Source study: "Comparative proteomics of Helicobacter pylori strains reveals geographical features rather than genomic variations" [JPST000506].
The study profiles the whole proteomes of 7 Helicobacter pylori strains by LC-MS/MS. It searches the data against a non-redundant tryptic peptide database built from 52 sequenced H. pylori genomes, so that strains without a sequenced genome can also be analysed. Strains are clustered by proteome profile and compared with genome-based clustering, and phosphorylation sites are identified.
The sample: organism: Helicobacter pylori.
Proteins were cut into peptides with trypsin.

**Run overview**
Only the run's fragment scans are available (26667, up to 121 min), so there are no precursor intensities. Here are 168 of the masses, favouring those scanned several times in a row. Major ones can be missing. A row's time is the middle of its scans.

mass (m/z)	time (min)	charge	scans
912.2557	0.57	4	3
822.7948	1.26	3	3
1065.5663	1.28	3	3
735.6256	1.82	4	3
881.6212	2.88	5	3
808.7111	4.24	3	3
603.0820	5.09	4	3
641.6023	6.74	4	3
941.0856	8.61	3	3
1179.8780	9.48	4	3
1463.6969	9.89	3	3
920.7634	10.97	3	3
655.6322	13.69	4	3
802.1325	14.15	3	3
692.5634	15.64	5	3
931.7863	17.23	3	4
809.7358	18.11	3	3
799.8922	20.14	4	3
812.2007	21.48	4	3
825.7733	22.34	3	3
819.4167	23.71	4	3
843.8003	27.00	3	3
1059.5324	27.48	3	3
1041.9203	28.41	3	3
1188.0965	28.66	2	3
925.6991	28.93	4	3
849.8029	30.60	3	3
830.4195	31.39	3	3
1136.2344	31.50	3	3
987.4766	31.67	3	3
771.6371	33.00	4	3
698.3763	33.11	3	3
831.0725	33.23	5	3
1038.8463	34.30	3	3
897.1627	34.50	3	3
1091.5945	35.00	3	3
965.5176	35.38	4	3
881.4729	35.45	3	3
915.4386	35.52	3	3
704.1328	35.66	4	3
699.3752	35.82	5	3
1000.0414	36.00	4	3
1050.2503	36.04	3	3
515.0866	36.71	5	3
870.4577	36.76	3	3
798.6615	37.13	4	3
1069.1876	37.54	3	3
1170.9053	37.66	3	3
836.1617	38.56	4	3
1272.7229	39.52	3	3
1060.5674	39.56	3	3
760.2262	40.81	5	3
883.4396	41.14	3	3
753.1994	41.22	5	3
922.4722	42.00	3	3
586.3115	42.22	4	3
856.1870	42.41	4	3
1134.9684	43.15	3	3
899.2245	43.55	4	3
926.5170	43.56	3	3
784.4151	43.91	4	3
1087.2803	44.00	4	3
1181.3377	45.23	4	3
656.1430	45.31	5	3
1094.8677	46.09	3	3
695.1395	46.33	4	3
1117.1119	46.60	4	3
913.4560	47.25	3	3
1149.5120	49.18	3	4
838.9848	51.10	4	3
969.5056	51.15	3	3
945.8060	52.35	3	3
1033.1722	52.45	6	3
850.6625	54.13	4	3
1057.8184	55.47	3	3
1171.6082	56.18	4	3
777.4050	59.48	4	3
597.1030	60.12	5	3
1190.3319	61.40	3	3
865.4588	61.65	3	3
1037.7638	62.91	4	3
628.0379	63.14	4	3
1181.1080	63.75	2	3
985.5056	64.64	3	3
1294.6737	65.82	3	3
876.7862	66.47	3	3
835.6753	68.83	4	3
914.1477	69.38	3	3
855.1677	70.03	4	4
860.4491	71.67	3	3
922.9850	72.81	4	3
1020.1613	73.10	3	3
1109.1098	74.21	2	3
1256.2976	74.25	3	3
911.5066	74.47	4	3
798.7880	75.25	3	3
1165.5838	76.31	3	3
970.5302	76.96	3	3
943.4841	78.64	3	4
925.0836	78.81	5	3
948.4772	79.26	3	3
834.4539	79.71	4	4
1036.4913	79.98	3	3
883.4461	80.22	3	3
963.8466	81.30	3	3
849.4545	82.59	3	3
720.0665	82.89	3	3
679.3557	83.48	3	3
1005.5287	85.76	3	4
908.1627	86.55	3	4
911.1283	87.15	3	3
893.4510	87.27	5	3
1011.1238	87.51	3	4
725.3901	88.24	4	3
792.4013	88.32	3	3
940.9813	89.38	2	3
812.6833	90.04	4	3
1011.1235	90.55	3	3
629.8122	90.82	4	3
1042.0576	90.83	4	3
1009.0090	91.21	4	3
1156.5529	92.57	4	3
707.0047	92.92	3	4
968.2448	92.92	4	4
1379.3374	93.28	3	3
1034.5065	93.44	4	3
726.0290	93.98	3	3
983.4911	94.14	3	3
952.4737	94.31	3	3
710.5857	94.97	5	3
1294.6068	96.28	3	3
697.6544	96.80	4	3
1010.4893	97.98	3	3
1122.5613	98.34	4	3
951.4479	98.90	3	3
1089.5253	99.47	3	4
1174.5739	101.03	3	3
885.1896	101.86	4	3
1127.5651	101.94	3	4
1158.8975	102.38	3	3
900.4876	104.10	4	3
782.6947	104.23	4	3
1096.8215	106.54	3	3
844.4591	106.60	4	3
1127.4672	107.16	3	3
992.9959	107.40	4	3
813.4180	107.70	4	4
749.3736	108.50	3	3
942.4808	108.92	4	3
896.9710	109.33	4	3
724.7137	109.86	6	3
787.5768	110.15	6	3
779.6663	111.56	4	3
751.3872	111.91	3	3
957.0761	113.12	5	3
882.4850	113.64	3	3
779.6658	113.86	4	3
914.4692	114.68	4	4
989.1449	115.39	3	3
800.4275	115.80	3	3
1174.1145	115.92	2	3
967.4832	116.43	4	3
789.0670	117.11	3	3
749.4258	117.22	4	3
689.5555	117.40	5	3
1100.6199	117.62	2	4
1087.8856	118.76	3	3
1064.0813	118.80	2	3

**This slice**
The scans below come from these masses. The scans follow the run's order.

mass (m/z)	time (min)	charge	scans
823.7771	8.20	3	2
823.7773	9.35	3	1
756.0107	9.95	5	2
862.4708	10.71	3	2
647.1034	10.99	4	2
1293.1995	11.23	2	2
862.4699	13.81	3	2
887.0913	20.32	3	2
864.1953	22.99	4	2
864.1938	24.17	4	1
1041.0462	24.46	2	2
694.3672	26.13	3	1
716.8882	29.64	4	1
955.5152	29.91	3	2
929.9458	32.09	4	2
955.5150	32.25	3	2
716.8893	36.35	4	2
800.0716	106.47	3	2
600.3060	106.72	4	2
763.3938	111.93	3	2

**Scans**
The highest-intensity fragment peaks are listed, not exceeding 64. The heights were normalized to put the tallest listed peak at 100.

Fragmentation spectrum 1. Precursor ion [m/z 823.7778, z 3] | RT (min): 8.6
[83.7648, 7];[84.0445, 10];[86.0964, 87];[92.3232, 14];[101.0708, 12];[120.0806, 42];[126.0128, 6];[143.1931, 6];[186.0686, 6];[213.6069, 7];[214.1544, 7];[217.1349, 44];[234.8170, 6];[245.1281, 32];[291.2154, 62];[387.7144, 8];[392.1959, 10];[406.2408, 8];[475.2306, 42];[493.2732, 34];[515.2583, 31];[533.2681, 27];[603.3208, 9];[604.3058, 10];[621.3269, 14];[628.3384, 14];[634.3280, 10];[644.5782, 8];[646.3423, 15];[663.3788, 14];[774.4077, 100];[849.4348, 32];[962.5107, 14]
Candidate: (+144.10)-ESATLQPFFTLQLDIQSDK(+144.10)
ID confidence: confident, 99%
Assigned peaks: 774.4077 (b6), 86.0964 (imm(L/I)), 291.2154 (y1), 120.0806 (imm(F)), 493.2732 (y3), 245.1281 (int(PF)), 849.4348 (y6), 515.2583 (b4-H2O), 533.2681 (b4), 646.3423 (b5), 621.3269 (y4), 962.5107 (y7), 628.3384 (b5-H2O), 101.0708 (imm(Q)), 604.3058 (y4-NH3), 392.1959 (int(PFF)), 84.0445 (imm(E-H2O)), 603.3208 (y4-H2O), 406.2408 (y2)

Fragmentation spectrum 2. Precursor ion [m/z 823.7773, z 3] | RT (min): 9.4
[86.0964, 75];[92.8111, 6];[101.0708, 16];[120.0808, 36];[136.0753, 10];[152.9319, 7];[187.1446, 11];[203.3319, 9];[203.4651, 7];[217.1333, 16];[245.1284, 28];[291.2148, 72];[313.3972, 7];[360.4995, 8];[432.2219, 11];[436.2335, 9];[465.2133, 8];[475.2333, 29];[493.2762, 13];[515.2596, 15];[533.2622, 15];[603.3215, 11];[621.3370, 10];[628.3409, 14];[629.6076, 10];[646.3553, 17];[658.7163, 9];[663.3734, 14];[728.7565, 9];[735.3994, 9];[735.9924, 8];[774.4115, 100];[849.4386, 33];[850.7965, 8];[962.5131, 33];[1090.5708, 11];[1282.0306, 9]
The same precursor as scan 1. The peaks in common include scan 1's b4, b5, b6, y1, y3, y4, y6 and y7.
Candidate: (+144.10)-ESATLQPFFTLQLDIQSDK(+144.10)
ID confidence: confident, 99%
Assigned peaks: 774.4115 (b6), 86.0964 (imm(L/I)), 291.2148 (y1), 120.0808 (imm(F)), 849.4386 (y6), 962.5131 (y7), 245.1284 (int(PF)), 646.3553 (b5), 217.1333 (int(PF-CO)), 101.0708 (imm(Q)), 533.2622 (b4), 515.2596 (b4-H2O), 628.3409 (b5-H2O), 493.2762 (y3), 432.2219 (b3), 1090.5708 (y8), 603.3215 (y4-H2O), 621.3370 (y4)

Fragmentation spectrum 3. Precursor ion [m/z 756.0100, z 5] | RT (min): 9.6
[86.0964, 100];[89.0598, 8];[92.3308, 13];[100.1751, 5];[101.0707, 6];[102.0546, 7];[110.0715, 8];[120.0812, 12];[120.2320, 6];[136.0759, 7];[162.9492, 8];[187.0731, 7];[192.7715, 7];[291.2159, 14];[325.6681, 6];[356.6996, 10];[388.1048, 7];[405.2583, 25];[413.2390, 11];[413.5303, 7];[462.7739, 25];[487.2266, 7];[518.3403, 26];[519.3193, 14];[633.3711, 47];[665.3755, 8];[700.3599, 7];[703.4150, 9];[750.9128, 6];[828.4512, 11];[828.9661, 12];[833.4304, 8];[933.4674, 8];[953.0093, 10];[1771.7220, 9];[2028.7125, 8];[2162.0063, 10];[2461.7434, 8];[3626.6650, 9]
Candidate: (+144.10)-IYPHGLVLLDLQSYDGDAQGK(+144.10)EEIDSILNK(+144.10)
ID confidence: fairly confident, 90%
Assigned peaks: 86.0964 (imm(L/I)), 633.3711 (b10^2), 518.3403 (y3), 405.2583 (y2), 462.7739 (b7^2), 519.3193 (b8^2), 291.2159 (y1), 413.2390 (b6^2), 356.6996 (b5^2), 953.0093 (y15^2), 110.0715 (imm(H)), 102.0546 (imm(E)), 136.0759 (imm(Y)), 101.0707 (imm(Q))

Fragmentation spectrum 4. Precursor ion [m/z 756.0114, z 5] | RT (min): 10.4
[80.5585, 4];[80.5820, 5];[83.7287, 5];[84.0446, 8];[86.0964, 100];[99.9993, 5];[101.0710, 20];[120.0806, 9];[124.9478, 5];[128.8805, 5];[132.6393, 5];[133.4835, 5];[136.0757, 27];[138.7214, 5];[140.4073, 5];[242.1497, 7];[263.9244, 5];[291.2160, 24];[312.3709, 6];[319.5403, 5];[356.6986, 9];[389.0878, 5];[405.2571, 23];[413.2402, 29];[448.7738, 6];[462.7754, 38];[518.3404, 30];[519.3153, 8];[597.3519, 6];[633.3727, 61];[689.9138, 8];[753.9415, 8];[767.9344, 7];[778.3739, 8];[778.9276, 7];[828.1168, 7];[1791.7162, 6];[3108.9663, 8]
The same precursor as scan 3. The peaks in common include scan 3's b5^2, b6^2, b7^2, b8^2, b10^2, y1, y2 and y3.
Candidate: (+144.10)-IYPHGLVLLDLQSYDGDAQGK(+144.10)EEIDSILNK(+144.10)
ID confidence: fairly confident, 90%
Assigned peaks: 86.0964 (imm(L/I)), 633.3727 (b10^2), 462.7754 (b7^2), 518.3404 (y3), 413.2402 (b6^2), 136.0757 (imm(Y)), 291.2160 (y1), 405.2571 (y2), 101.0710 (imm(Q)), 356.6986 (b5^2), 689.9138 (b11^2), 519.3153 (b8^2), 84.0446 (imm(E-H2O)), 753.9415 (b12^2), 242.1497 (int(LQ))

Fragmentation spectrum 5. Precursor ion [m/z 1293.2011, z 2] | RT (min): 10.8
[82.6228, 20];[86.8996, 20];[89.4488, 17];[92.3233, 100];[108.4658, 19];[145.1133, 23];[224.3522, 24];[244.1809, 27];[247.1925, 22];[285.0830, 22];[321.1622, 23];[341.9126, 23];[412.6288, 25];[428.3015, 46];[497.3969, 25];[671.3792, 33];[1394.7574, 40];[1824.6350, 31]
Candidate: (+144.10)-VALQDAGLSVSDIDDVILVGGQTR
ID confidence: tentative, 60%
Alternatives: something unlisted (tentative, 40%)
Assigned peaks: 428.3015 (b3), 671.3792 (b5), 244.1809 (b1)

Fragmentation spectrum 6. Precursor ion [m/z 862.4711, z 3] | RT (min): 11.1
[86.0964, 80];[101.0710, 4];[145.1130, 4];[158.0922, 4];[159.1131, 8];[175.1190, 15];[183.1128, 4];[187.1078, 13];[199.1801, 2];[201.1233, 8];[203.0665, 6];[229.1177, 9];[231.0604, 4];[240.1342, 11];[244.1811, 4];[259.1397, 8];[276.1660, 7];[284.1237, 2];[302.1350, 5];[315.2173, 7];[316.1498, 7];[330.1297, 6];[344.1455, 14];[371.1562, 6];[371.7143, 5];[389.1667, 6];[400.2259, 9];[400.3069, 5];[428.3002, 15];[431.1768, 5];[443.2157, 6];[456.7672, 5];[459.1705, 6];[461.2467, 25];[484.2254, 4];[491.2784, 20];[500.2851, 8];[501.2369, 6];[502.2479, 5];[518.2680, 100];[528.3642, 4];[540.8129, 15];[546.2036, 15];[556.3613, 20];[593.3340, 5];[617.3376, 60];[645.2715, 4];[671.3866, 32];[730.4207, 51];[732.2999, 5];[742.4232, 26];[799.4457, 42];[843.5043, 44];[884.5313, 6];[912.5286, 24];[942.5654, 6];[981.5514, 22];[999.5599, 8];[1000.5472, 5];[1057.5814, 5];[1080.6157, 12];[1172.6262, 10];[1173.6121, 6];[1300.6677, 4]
Candidate: (+144.10)-VALQDAGLSVSDIDDVILVGGQTR
ID confidence: confident, 99%
Assigned peaks: 518.2680 (y5), 86.0964 (imm(L/I)), 617.3376 (y6), 730.4207 (y7), 843.5043 (y8), 799.4457 (b7), 671.3866 (b5), 742.4232 (b6), 461.2467 (y4), 912.5286 (b8), 981.5514 (b9-H2O), 556.3613 (b4), 175.1190 (y1), 428.3002 (b3), 344.1455 (int(DID)), 187.1078 (int(SV)), 1080.6157 (b10-H2O), 1172.6262 (y11), 229.1177 (int(DI)), 201.1233 (int(LS)), 159.1131 (int(SV-CO)), 259.1397 (y2-NH3), 999.5599 (b9), 315.2173 (b2), 276.1660 (y2), 316.1498 (int(SDI)), 501.2369 (y5-NH3), 942.5654 (y9), 203.0665 (int(SD)), 389.1667 (int(SVSD)), 884.5313 (a8), 330.1297 (int(DDV)), 443.2157 (int(IDDV)), 459.1705 (int(DIDD)), 431.1768 (int(SDID)), 400.3069 (a3), 302.1350 (int(VSD)), 244.1811 (b1), 158.0922 (y1-NH3), 101.0710 (imm(Q)), 183.1128 (int(LS-H2O)), 528.3642 (a4), 231.0604 (int(DD)), 284.1237 (int(VSD-H2O))

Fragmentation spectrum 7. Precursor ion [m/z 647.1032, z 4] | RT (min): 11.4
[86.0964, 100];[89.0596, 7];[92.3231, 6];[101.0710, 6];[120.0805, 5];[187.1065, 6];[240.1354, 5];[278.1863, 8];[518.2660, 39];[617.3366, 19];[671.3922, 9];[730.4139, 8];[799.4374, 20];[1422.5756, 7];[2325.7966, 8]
The same neutral mass as scan 6, at another charge and at about the same time. Shared peaks include scan 6's b5, b7, y5, y6 and y7.
Candidate: (+144.10)-VALQDAGLSVSDIDDVILVGGQTR
ID confidence: tentative, 60%
Alternatives: something unlisted (tentative, 40%)
Assigned peaks: 86.0964 (imm(L/I)), 518.2660 (y5), 799.4374 (b7), 617.3366 (y6), 671.3922 (b5), 730.4139 (y7), 187.1065 (int(SV)), 101.0710 (imm(Q))

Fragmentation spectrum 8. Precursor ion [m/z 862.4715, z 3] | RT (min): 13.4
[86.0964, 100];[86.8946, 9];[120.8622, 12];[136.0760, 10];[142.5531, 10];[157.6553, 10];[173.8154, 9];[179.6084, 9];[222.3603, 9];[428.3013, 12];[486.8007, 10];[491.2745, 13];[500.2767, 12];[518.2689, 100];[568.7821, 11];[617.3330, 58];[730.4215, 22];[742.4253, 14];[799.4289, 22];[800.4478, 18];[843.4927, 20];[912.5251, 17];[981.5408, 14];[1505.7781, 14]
The same precursor as scan 6, but 2 min later. Recurring here: that scan's b3, b6, b7, b8, y5, y6, y7 and y8.
Candidate: (+144.10)-VALQDAGLSVSDIDDVILVGGQTR
ID confidence: fairly confident, 90%
Assigned peaks: 86.0964 (imm(L/I)), 518.2689 (y5), 617.3330 (y6), 799.4289 (b7), 730.4215 (y7), 843.4927 (y8), 912.5251 (b8), 981.5408 (b9-H2O), 742.4253 (b6), 428.3013 (b3)

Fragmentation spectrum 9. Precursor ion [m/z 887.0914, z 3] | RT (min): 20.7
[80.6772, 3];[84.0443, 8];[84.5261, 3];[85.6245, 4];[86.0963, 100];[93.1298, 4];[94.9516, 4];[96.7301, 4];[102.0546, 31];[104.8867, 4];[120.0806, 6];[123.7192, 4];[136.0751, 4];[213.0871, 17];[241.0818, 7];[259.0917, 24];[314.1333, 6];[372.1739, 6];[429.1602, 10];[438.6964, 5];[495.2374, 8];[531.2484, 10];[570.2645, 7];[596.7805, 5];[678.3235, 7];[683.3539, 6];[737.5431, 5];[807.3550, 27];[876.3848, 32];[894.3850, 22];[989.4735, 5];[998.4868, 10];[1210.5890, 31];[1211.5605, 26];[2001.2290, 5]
Candidate: (+144.10)-QEEFESIEEALPDTDVLYMTR
ID confidence: fairly confident, 90%
Assigned peaks: 86.0963 (imm(L/I)), 876.3848 (b6-H2O), 102.0546 (imm(E)), 807.3550 (b5), 259.0917 (int(EE)), 894.3850 (b6), 213.0871 (int(PD)), 998.4868 (y8), 429.1602 (int(PDTD)), 531.2484 (b3), 84.0443 (imm(E-H2O)), 570.2645 (y4), 678.3235 (b4), 241.0818 (int(EE-H2O)), 683.3539 (y5), 314.1333 (int(PDT)), 372.1739 (int(IEE)), 120.0806 (imm(F)), 596.7805 (y10-H2O^2), 989.4735 (b7-H2O), 136.0751 (imm(Y))

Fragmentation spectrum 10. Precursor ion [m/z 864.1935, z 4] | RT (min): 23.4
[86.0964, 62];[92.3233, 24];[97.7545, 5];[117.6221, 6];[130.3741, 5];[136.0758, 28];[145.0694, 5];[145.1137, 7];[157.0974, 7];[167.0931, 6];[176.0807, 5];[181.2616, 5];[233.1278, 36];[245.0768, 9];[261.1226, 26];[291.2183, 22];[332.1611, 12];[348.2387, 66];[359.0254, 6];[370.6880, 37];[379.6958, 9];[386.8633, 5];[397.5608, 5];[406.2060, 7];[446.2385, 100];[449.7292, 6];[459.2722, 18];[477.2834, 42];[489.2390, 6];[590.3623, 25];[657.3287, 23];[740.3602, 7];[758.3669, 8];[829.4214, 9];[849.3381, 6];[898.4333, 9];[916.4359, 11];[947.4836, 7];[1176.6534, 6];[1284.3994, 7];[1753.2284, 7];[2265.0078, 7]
Candidate: (+144.10)-RPVVVEPISDEDWYLFC(+57.02)GDTVEILEGK(+144.10)
ID confidence: tentative, 60%
Alternatives: something unlisted (tentative, 40%)
Assigned peaks: 348.2387 (y2), 86.0964 (imm(L/I)), 477.2834 (y3), 136.0758 (imm(Y)), 590.3623 (y4), 291.2183 (y1), 459.2722 (y3-H2O)

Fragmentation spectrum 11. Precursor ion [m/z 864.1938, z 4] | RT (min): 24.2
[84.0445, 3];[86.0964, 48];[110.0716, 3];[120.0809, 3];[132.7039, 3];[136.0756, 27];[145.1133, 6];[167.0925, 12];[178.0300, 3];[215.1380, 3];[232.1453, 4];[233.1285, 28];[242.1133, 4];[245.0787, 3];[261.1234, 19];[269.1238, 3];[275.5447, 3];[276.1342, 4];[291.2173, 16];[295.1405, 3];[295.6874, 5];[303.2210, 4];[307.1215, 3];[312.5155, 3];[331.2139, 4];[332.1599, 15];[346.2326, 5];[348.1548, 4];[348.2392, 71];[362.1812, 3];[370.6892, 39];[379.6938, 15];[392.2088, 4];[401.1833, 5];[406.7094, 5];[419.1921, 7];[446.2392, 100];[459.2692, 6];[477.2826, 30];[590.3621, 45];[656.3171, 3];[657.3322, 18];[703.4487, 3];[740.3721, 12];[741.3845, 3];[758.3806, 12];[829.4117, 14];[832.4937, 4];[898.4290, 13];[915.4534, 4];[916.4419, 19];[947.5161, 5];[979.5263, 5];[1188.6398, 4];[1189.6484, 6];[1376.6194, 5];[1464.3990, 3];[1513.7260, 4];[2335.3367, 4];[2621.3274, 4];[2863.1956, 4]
Candidate: (+144.10)-RPVVVEPISDEDWYLFC(+57.02)GDTVEILEGK(+144.10)
ID confidence: fairly confident, 90%
Assigned peaks: 348.2392 (y2), 86.0964 (imm(L/I)), 590.3621 (y4), 477.2826 (y3), 136.0756 (imm(Y)), 291.2173 (y1), 459.2692 (y3-H2O), 295.6874 (y4^2), 331.2139 (y2-NH3), 832.4937 (y6), 120.0809 (imm(F)), 703.4487 (y5), 84.0445 (imm(E-H2O))

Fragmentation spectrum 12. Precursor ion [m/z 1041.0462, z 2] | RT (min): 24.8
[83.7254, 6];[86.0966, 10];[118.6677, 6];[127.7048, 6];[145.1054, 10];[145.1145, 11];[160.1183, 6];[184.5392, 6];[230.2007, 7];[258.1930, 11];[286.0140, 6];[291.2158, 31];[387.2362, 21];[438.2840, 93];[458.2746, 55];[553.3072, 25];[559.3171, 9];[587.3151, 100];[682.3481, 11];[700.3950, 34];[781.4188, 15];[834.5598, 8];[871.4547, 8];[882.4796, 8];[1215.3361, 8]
Candidate: (+144.10)-LEAELGNMQGLVEDFK(+144.10)
ID confidence: confident, 99%
Assigned peaks: 587.3151 (b4), 438.2840 (y2), 458.2746 (b3), 700.3950 (b5), 291.2158 (y1), 553.3072 (y3), 387.2362 (b2), 781.4188 (y5), 258.1930 (b1), 682.3481 (y4), 86.0966 (imm(L/I)), 559.3171 (a4), 871.4547 (b7), 230.2007 (a1)

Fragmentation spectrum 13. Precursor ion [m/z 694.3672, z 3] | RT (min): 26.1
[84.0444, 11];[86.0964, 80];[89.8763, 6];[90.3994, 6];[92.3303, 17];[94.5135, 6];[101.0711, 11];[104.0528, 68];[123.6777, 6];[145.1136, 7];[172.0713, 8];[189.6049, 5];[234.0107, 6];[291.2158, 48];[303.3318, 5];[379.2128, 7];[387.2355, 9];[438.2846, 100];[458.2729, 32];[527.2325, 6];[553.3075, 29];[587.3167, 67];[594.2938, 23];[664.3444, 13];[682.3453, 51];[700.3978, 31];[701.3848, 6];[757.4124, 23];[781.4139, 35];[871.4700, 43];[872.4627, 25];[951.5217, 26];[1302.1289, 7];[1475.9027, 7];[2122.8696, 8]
Same neutral mass as scan 12, in a different charge state. The peaks in common include scan 12's b4, b5, b7, y1, y2, y3, y4 and y5.
Candidate: (+144.10)-LEAELGNMQGLVEDFK(+144.10)
ID confidence: confident, 99%
Assigned peaks: 438.2846 (y2), 86.0964 (imm(L/I)), 104.0528 (imm(M)), 587.3167 (b4), 682.3453 (y4), 291.2158 (y1), 871.4700 (b7), 781.4139 (y5), 458.2729 (b3), 700.3978 (b5), 553.3075 (y3), 951.5217 (y7), 757.4124 (b6), 664.3444 (y4-H2O), 101.0711 (imm(Q)), 84.0444 (imm(E-H2O)), 387.2355 (b2), 172.0713 (int(GN))

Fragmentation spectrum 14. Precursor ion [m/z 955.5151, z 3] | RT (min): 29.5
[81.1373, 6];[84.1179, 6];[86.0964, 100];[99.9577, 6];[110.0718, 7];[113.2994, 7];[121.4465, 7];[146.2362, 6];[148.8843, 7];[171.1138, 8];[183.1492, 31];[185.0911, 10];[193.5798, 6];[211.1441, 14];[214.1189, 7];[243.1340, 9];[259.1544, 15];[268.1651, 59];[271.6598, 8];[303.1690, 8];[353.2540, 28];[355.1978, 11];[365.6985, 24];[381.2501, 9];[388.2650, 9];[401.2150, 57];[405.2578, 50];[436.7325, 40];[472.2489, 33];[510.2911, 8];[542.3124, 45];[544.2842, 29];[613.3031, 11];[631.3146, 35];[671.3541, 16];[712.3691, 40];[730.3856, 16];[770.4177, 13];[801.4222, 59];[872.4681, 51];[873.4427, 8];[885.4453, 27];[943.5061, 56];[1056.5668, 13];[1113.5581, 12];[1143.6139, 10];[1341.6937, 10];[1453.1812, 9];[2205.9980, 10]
Candidate: (+144.10)-NVGESVAAALSPLGIEVDIDVEHGGK(+144.10)
ID confidence: confident, 99%
Assigned peaks: 86.0964 (imm(L/I)), 268.1651 (int(PLG)), 801.4222 (b7), 943.5061 (b9), 872.4681 (b8), 405.2578 (y3), 542.3124 (y4), 712.3691 (b6-H2O), 631.3146 (b5), 183.1492 (int(PL-CO)), 544.2842 (b4), 885.4453 (y7), 730.3856 (b6), 671.3541 (y5), 259.1544 (b1), 211.1441 (int(PL)), 770.4177 (y6), 1056.5668 (b10), 1113.5581 (y9), 613.3031 (b5-H2O), 355.1978 (int(SPLG)), 1143.6139 (b11), 1341.6937 (y11), 185.0911 (int(SP)), 381.2501 (int(PLGI)), 243.1340 (int(IE)), 271.6598 (y4^2), 171.1138 (int(VA)), 510.2911 (int(PLGIE)), 214.1189 (int(AAA)), 110.0718 (imm(H))

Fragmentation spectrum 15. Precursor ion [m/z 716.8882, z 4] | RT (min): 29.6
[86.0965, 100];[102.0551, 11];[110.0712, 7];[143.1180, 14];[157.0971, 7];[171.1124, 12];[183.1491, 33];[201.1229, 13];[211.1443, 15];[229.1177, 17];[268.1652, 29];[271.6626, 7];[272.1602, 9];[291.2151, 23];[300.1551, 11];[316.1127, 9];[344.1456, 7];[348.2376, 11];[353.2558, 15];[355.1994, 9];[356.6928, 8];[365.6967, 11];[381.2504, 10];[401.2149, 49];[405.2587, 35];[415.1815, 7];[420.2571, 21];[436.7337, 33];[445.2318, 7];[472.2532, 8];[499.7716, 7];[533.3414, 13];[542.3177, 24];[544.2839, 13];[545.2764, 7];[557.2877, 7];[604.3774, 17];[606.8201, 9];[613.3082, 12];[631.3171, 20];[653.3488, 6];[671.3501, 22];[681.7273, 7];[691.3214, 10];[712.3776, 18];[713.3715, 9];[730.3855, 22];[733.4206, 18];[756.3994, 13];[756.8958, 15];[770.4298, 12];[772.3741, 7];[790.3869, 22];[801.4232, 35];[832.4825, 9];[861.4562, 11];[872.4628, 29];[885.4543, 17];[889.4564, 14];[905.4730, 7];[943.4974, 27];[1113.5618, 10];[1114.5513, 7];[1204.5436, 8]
The same neutral mass as scan 14, at another charge and at about the same time. Shared peaks include scan 14's b8, b9, y3, y4, y4^2, y6, y7 and y9.
Candidate: (+144.10)-NVGESVAAALSPLGIEVDIDVEHGGK(+144.10)
ID confidence: confident, 99%
Assigned peaks: 86.0965 (imm(L/I)), 801.4232 (b7), 405.2587 (y3), 183.1491 (int(PL-CO)), 872.4628 (b8), 268.1652 (int(PLG)), 943.4974 (b9), 542.3177 (y4), 291.2151 (y1), 730.3855 (b6), 631.3171 (b5), 885.4543 (y7), 229.1177 (int(EV)), 756.8958 (y13^2 13C), 211.1443 (int(PL)), 143.1180 (int(VA-CO)), 201.1229 (int(LS)), 544.2839 (b4), 756.3994 (y13^2), 171.1124 (int(VA)), 770.4298 (y6), 613.3082 (b5-H2O), 102.0551 (imm(E)), 300.1551 (int(GIE)), 861.4562 (y15^2), 348.2376 (y2), 1113.5618 (y9), 381.2504 (int(PLGI)), 606.8201 (y10^2), 272.1602 (int(ALS)), 355.1994 (int(SPLG)), 271.6626 (y4^2), 110.0712 (imm(H)), 157.0971 (int(VG)), 344.1456 (int(EVD)), 557.2877 (y9^2), 499.7716 (y8^2), 653.3488 (y5-H2O)

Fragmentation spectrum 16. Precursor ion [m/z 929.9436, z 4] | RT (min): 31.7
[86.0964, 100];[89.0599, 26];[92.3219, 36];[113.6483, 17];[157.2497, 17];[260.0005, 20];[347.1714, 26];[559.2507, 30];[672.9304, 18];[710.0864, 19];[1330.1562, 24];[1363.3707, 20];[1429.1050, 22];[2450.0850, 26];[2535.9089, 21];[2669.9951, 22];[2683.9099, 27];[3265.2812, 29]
Candidate: (+144.10)-DSLYTSMPNLRDSPYPESSPDMEEDLSPSRR at M+1
ID confidence: tentative, 50%
Alternatives: (+144.10)-DASK(+144.10)NLNLSNEETDQSEIRM(+15.99)SGTC(+57.02)TGQPSSR (doubtful, 5%); something unlisted (tentative, 45%)
More than one sequence is compatible with the scan.
Assigned peaks, assuming the first: 86.0964 (imm(L/I)), 347.1714 (b2), 2450.0850 (y21)

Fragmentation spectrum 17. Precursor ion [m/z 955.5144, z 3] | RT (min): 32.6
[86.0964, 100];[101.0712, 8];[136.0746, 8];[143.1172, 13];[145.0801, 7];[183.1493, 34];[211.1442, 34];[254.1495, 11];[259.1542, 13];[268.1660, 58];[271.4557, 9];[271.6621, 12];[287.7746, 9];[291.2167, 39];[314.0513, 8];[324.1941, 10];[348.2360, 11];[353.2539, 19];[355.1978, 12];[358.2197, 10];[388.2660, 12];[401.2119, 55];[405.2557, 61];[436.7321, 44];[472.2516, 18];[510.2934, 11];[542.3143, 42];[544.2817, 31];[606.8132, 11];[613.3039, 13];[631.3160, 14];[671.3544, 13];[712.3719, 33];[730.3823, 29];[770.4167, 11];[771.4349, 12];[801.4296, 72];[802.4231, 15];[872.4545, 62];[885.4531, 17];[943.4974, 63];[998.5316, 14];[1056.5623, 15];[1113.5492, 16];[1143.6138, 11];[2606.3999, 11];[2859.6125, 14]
Same precursor as scan 14, but 3 min later. Recurring here: scan 14's b11, y3, y4, y4^2, y5, y6, y7 and y9.
Candidate: (+144.10)-NVGESVAAALSPLGIEVDIDVEHGGK(+144.10)
ID confidence: confident, 99%
Assigned peaks: 86.0964 (imm(L/I)), 801.4296 (b7), 943.4974 (b9), 872.4545 (b8), 405.2557 (y3), 268.1660 (int(PLG)), 542.3143 (y4), 291.2167 (y1), 183.1493 (int(PL-CO)), 211.1442 (int(PL)), 712.3719 (b6-H2O), 544.2817 (b4), 730.3823 (b6), 885.4531 (y7), 1113.5492 (y9), 1056.5623 (b10), 631.3160 (b5), 998.5316 (y8), 259.1542 (b1), 613.3039 (b5-H2O), 671.3544 (y5), 271.6621 (y4^2), 355.1978 (int(SPLG)), 1143.6138 (b11), 510.2934 (int(PLGIE)), 348.2360 (y2), 770.4167 (y6), 606.8132 (y10^2), 2606.3999 (y25), 358.2197 (b2)

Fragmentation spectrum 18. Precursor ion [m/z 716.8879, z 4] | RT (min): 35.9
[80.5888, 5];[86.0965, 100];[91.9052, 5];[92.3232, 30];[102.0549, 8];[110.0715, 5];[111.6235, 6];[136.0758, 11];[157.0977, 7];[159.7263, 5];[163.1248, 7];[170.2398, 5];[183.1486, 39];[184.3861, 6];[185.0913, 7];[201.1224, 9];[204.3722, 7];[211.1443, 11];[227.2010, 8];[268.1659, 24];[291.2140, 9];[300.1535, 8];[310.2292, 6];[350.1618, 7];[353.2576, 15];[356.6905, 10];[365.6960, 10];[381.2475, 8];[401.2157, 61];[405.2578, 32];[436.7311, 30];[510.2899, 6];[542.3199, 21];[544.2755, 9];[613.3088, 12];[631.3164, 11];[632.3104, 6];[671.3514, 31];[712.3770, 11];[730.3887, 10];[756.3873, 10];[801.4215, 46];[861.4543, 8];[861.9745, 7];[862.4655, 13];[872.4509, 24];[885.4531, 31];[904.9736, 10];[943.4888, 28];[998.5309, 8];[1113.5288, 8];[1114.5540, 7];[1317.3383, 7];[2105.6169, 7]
The same neutral mass as scan 14, at another charge, but 6 min later. Shared peaks include that scan's b6, b7, b8, b9, y3, y4, y5 and y7.
Candidate: (+144.10)-NVGESVAAALSPLGIEVDIDVEHGGK(+144.10)
ID confidence: confident, 99%
Assigned peaks: 86.0965 (imm(L/I)), 801.4215 (b7), 183.1486 (int(PL-CO)), 405.2578 (y3), 885.4531 (y7), 671.3514 (y5), 943.4888 (b9), 872.4509 (b8), 268.1659 (int(PLG)), 542.3199 (y4), 613.3088 (b5-H2O), 211.1443 (int(PL)), 631.3164 (b5), 712.3770 (y20^3), 730.3887 (b6), 756.3873 (y13^2), 904.9736 (y16^2), 291.2140 (y1), 201.1224 (int(LS)), 544.2755 (b4), 381.2475 (int(PLGI)), 102.0549 (imm(E)), 300.1535 (int(GIE)), 998.5309 (y8), 861.4543 (y15^2), 185.0913 (int(SP)), 157.0977 (int(VG)), 510.2899 (int(PLGIE)), 110.0715 (imm(H))

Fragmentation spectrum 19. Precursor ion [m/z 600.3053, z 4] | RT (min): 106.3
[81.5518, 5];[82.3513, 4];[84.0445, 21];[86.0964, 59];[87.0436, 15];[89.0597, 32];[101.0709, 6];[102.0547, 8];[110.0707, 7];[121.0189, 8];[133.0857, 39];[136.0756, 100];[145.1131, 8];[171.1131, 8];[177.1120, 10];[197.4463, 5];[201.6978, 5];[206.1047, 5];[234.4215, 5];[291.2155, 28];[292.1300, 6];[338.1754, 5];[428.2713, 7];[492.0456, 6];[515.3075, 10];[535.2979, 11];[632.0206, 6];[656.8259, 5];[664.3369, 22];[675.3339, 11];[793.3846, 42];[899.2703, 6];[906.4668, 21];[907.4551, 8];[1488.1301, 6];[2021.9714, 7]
Candidate: (+144.10)-YNLEELYQAVENLC(+57.02)SHK(+144.10)
ID confidence: confident, 99%
Assigned peaks: 136.0756 (imm(Y)), 86.0964 (imm(L/I)), 793.3846 (b5), 291.2155 (y1), 664.3369 (b4), 84.0445 (imm(E-H2O)), 906.4668 (b6), 535.2979 (b3), 675.3339 (y4), 515.3075 (y3), 102.0547 (imm(E)), 171.1131 (int(AV)), 428.2713 (y2), 110.0707 (imm(H)), 292.1300 (int(YQ)), 101.0709 (imm(Q)), 656.8259 (y10-NH3^2), 338.1754 (y4^2)

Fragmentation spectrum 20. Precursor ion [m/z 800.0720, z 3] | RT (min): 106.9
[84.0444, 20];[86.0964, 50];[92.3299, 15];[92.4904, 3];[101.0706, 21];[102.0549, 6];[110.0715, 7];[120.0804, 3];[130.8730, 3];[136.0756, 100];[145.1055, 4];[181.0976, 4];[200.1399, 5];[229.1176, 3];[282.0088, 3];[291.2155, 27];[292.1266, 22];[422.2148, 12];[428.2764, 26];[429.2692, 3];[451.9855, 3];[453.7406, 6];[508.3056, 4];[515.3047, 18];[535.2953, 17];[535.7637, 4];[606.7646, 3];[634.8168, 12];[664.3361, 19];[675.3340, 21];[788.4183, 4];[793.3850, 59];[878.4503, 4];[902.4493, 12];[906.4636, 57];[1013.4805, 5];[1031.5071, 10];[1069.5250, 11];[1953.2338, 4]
The same neutral mass as scan 19, at another charge. The peaks in common include that scan's b3, b4, b5, b6, y1, y2, y3 and y4.
Candidate: (+144.10)-YNLEELYQAVENLC(+57.02)SHK(+144.10)
ID confidence: confident, 99%
Assigned peaks: 136.0756 (imm(Y)), 793.3850 (b5), 906.4636 (b6), 86.0964 (imm(L/I)), 291.2155 (y1), 428.2764 (y2), 292.1266 (int(YQ)), 675.3340 (y4), 101.0706 (imm(Q)), 84.0444 (imm(E-H2O)), 664.3361 (b4), 515.3047 (y3), 535.2953 (b3), 422.2148 (b2), 902.4493 (y6), 1069.5250 (b7), 1031.5071 (y7), 110.0715 (imm(H)), 102.0549 (imm(E)), 1013.4805 (y7-H2O), 788.4183 (y5), 229.1176 (int(VE))

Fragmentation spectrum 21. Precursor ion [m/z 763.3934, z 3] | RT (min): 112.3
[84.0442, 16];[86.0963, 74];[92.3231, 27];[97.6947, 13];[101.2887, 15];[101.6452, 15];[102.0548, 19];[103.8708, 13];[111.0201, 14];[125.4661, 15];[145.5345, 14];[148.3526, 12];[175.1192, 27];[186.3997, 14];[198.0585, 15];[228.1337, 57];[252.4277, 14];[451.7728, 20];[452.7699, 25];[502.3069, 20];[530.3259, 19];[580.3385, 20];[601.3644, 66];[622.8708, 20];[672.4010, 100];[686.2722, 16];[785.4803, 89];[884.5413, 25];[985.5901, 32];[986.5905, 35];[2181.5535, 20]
Candidate: no reliable match

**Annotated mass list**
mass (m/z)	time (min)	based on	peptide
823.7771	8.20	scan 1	(+144.10)-ESATLQPFFTLQLDIQSDK(+144.10)
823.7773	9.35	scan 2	(+144.10)-ESATLQPFFTLQLDIQSDK(+144.10)
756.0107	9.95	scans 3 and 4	(+144.10)-IYPHGLVLLDLQSYDGDAQGK(+144.10)EEIDSILNK(+144.10)
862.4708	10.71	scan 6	(+144.10)-VALQDAGLSVSDIDDVILVGGQTR
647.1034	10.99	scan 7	(+144.10)-VALQDAGLSVSDIDDVILVGGQTR (uncertain)
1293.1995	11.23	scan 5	(+144.10)-VALQDAGLSVSDIDDVILVGGQTR (uncertain)
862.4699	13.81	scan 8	(+144.10)-VALQDAGLSVSDIDDVILVGGQTR
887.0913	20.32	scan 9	(+144.10)-QEEFESIEEALPDTDVLYMTR
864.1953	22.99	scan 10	(+144.10)-RPVVVEPISDEDWYLFC(+57.02)GDTVEILEGK(+144.10) (uncertain)
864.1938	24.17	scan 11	(+144.10)-RPVVVEPISDEDWYLFC(+57.02)GDTVEILEGK(+144.10)
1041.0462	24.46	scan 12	(+144.10)-LEAELGNMQGLVEDFK(+144.10)
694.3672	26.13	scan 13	(+144.10)-LEAELGNMQGLVEDFK(+144.10)
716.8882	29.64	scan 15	(+144.10)-NVGESVAAALSPLGIEVDIDVEHGGK(+144.10)
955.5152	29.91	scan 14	(+144.10)-NVGESVAAALSPLGIEVDIDVEHGGK(+144.10)
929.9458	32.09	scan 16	(+144.10)-DSLYTSMPNLRDSPYPESSPDMEEDLSPSRR at M+1 (uncertain)
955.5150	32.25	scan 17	(+144.10)-NVGESVAAALSPLGIEVDIDVEHGGK(+144.10)
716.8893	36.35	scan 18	(+144.10)-NVGESVAAALSPLGIEVDIDVEHGGK(+144.10)
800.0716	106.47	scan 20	(+144.10)-YNLEELYQAVENLC(+57.02)SHK(+144.10)
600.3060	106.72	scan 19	(+144.10)-YNLEELYQAVENLC(+57.02)SHK(+144.10)
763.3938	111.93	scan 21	unassigned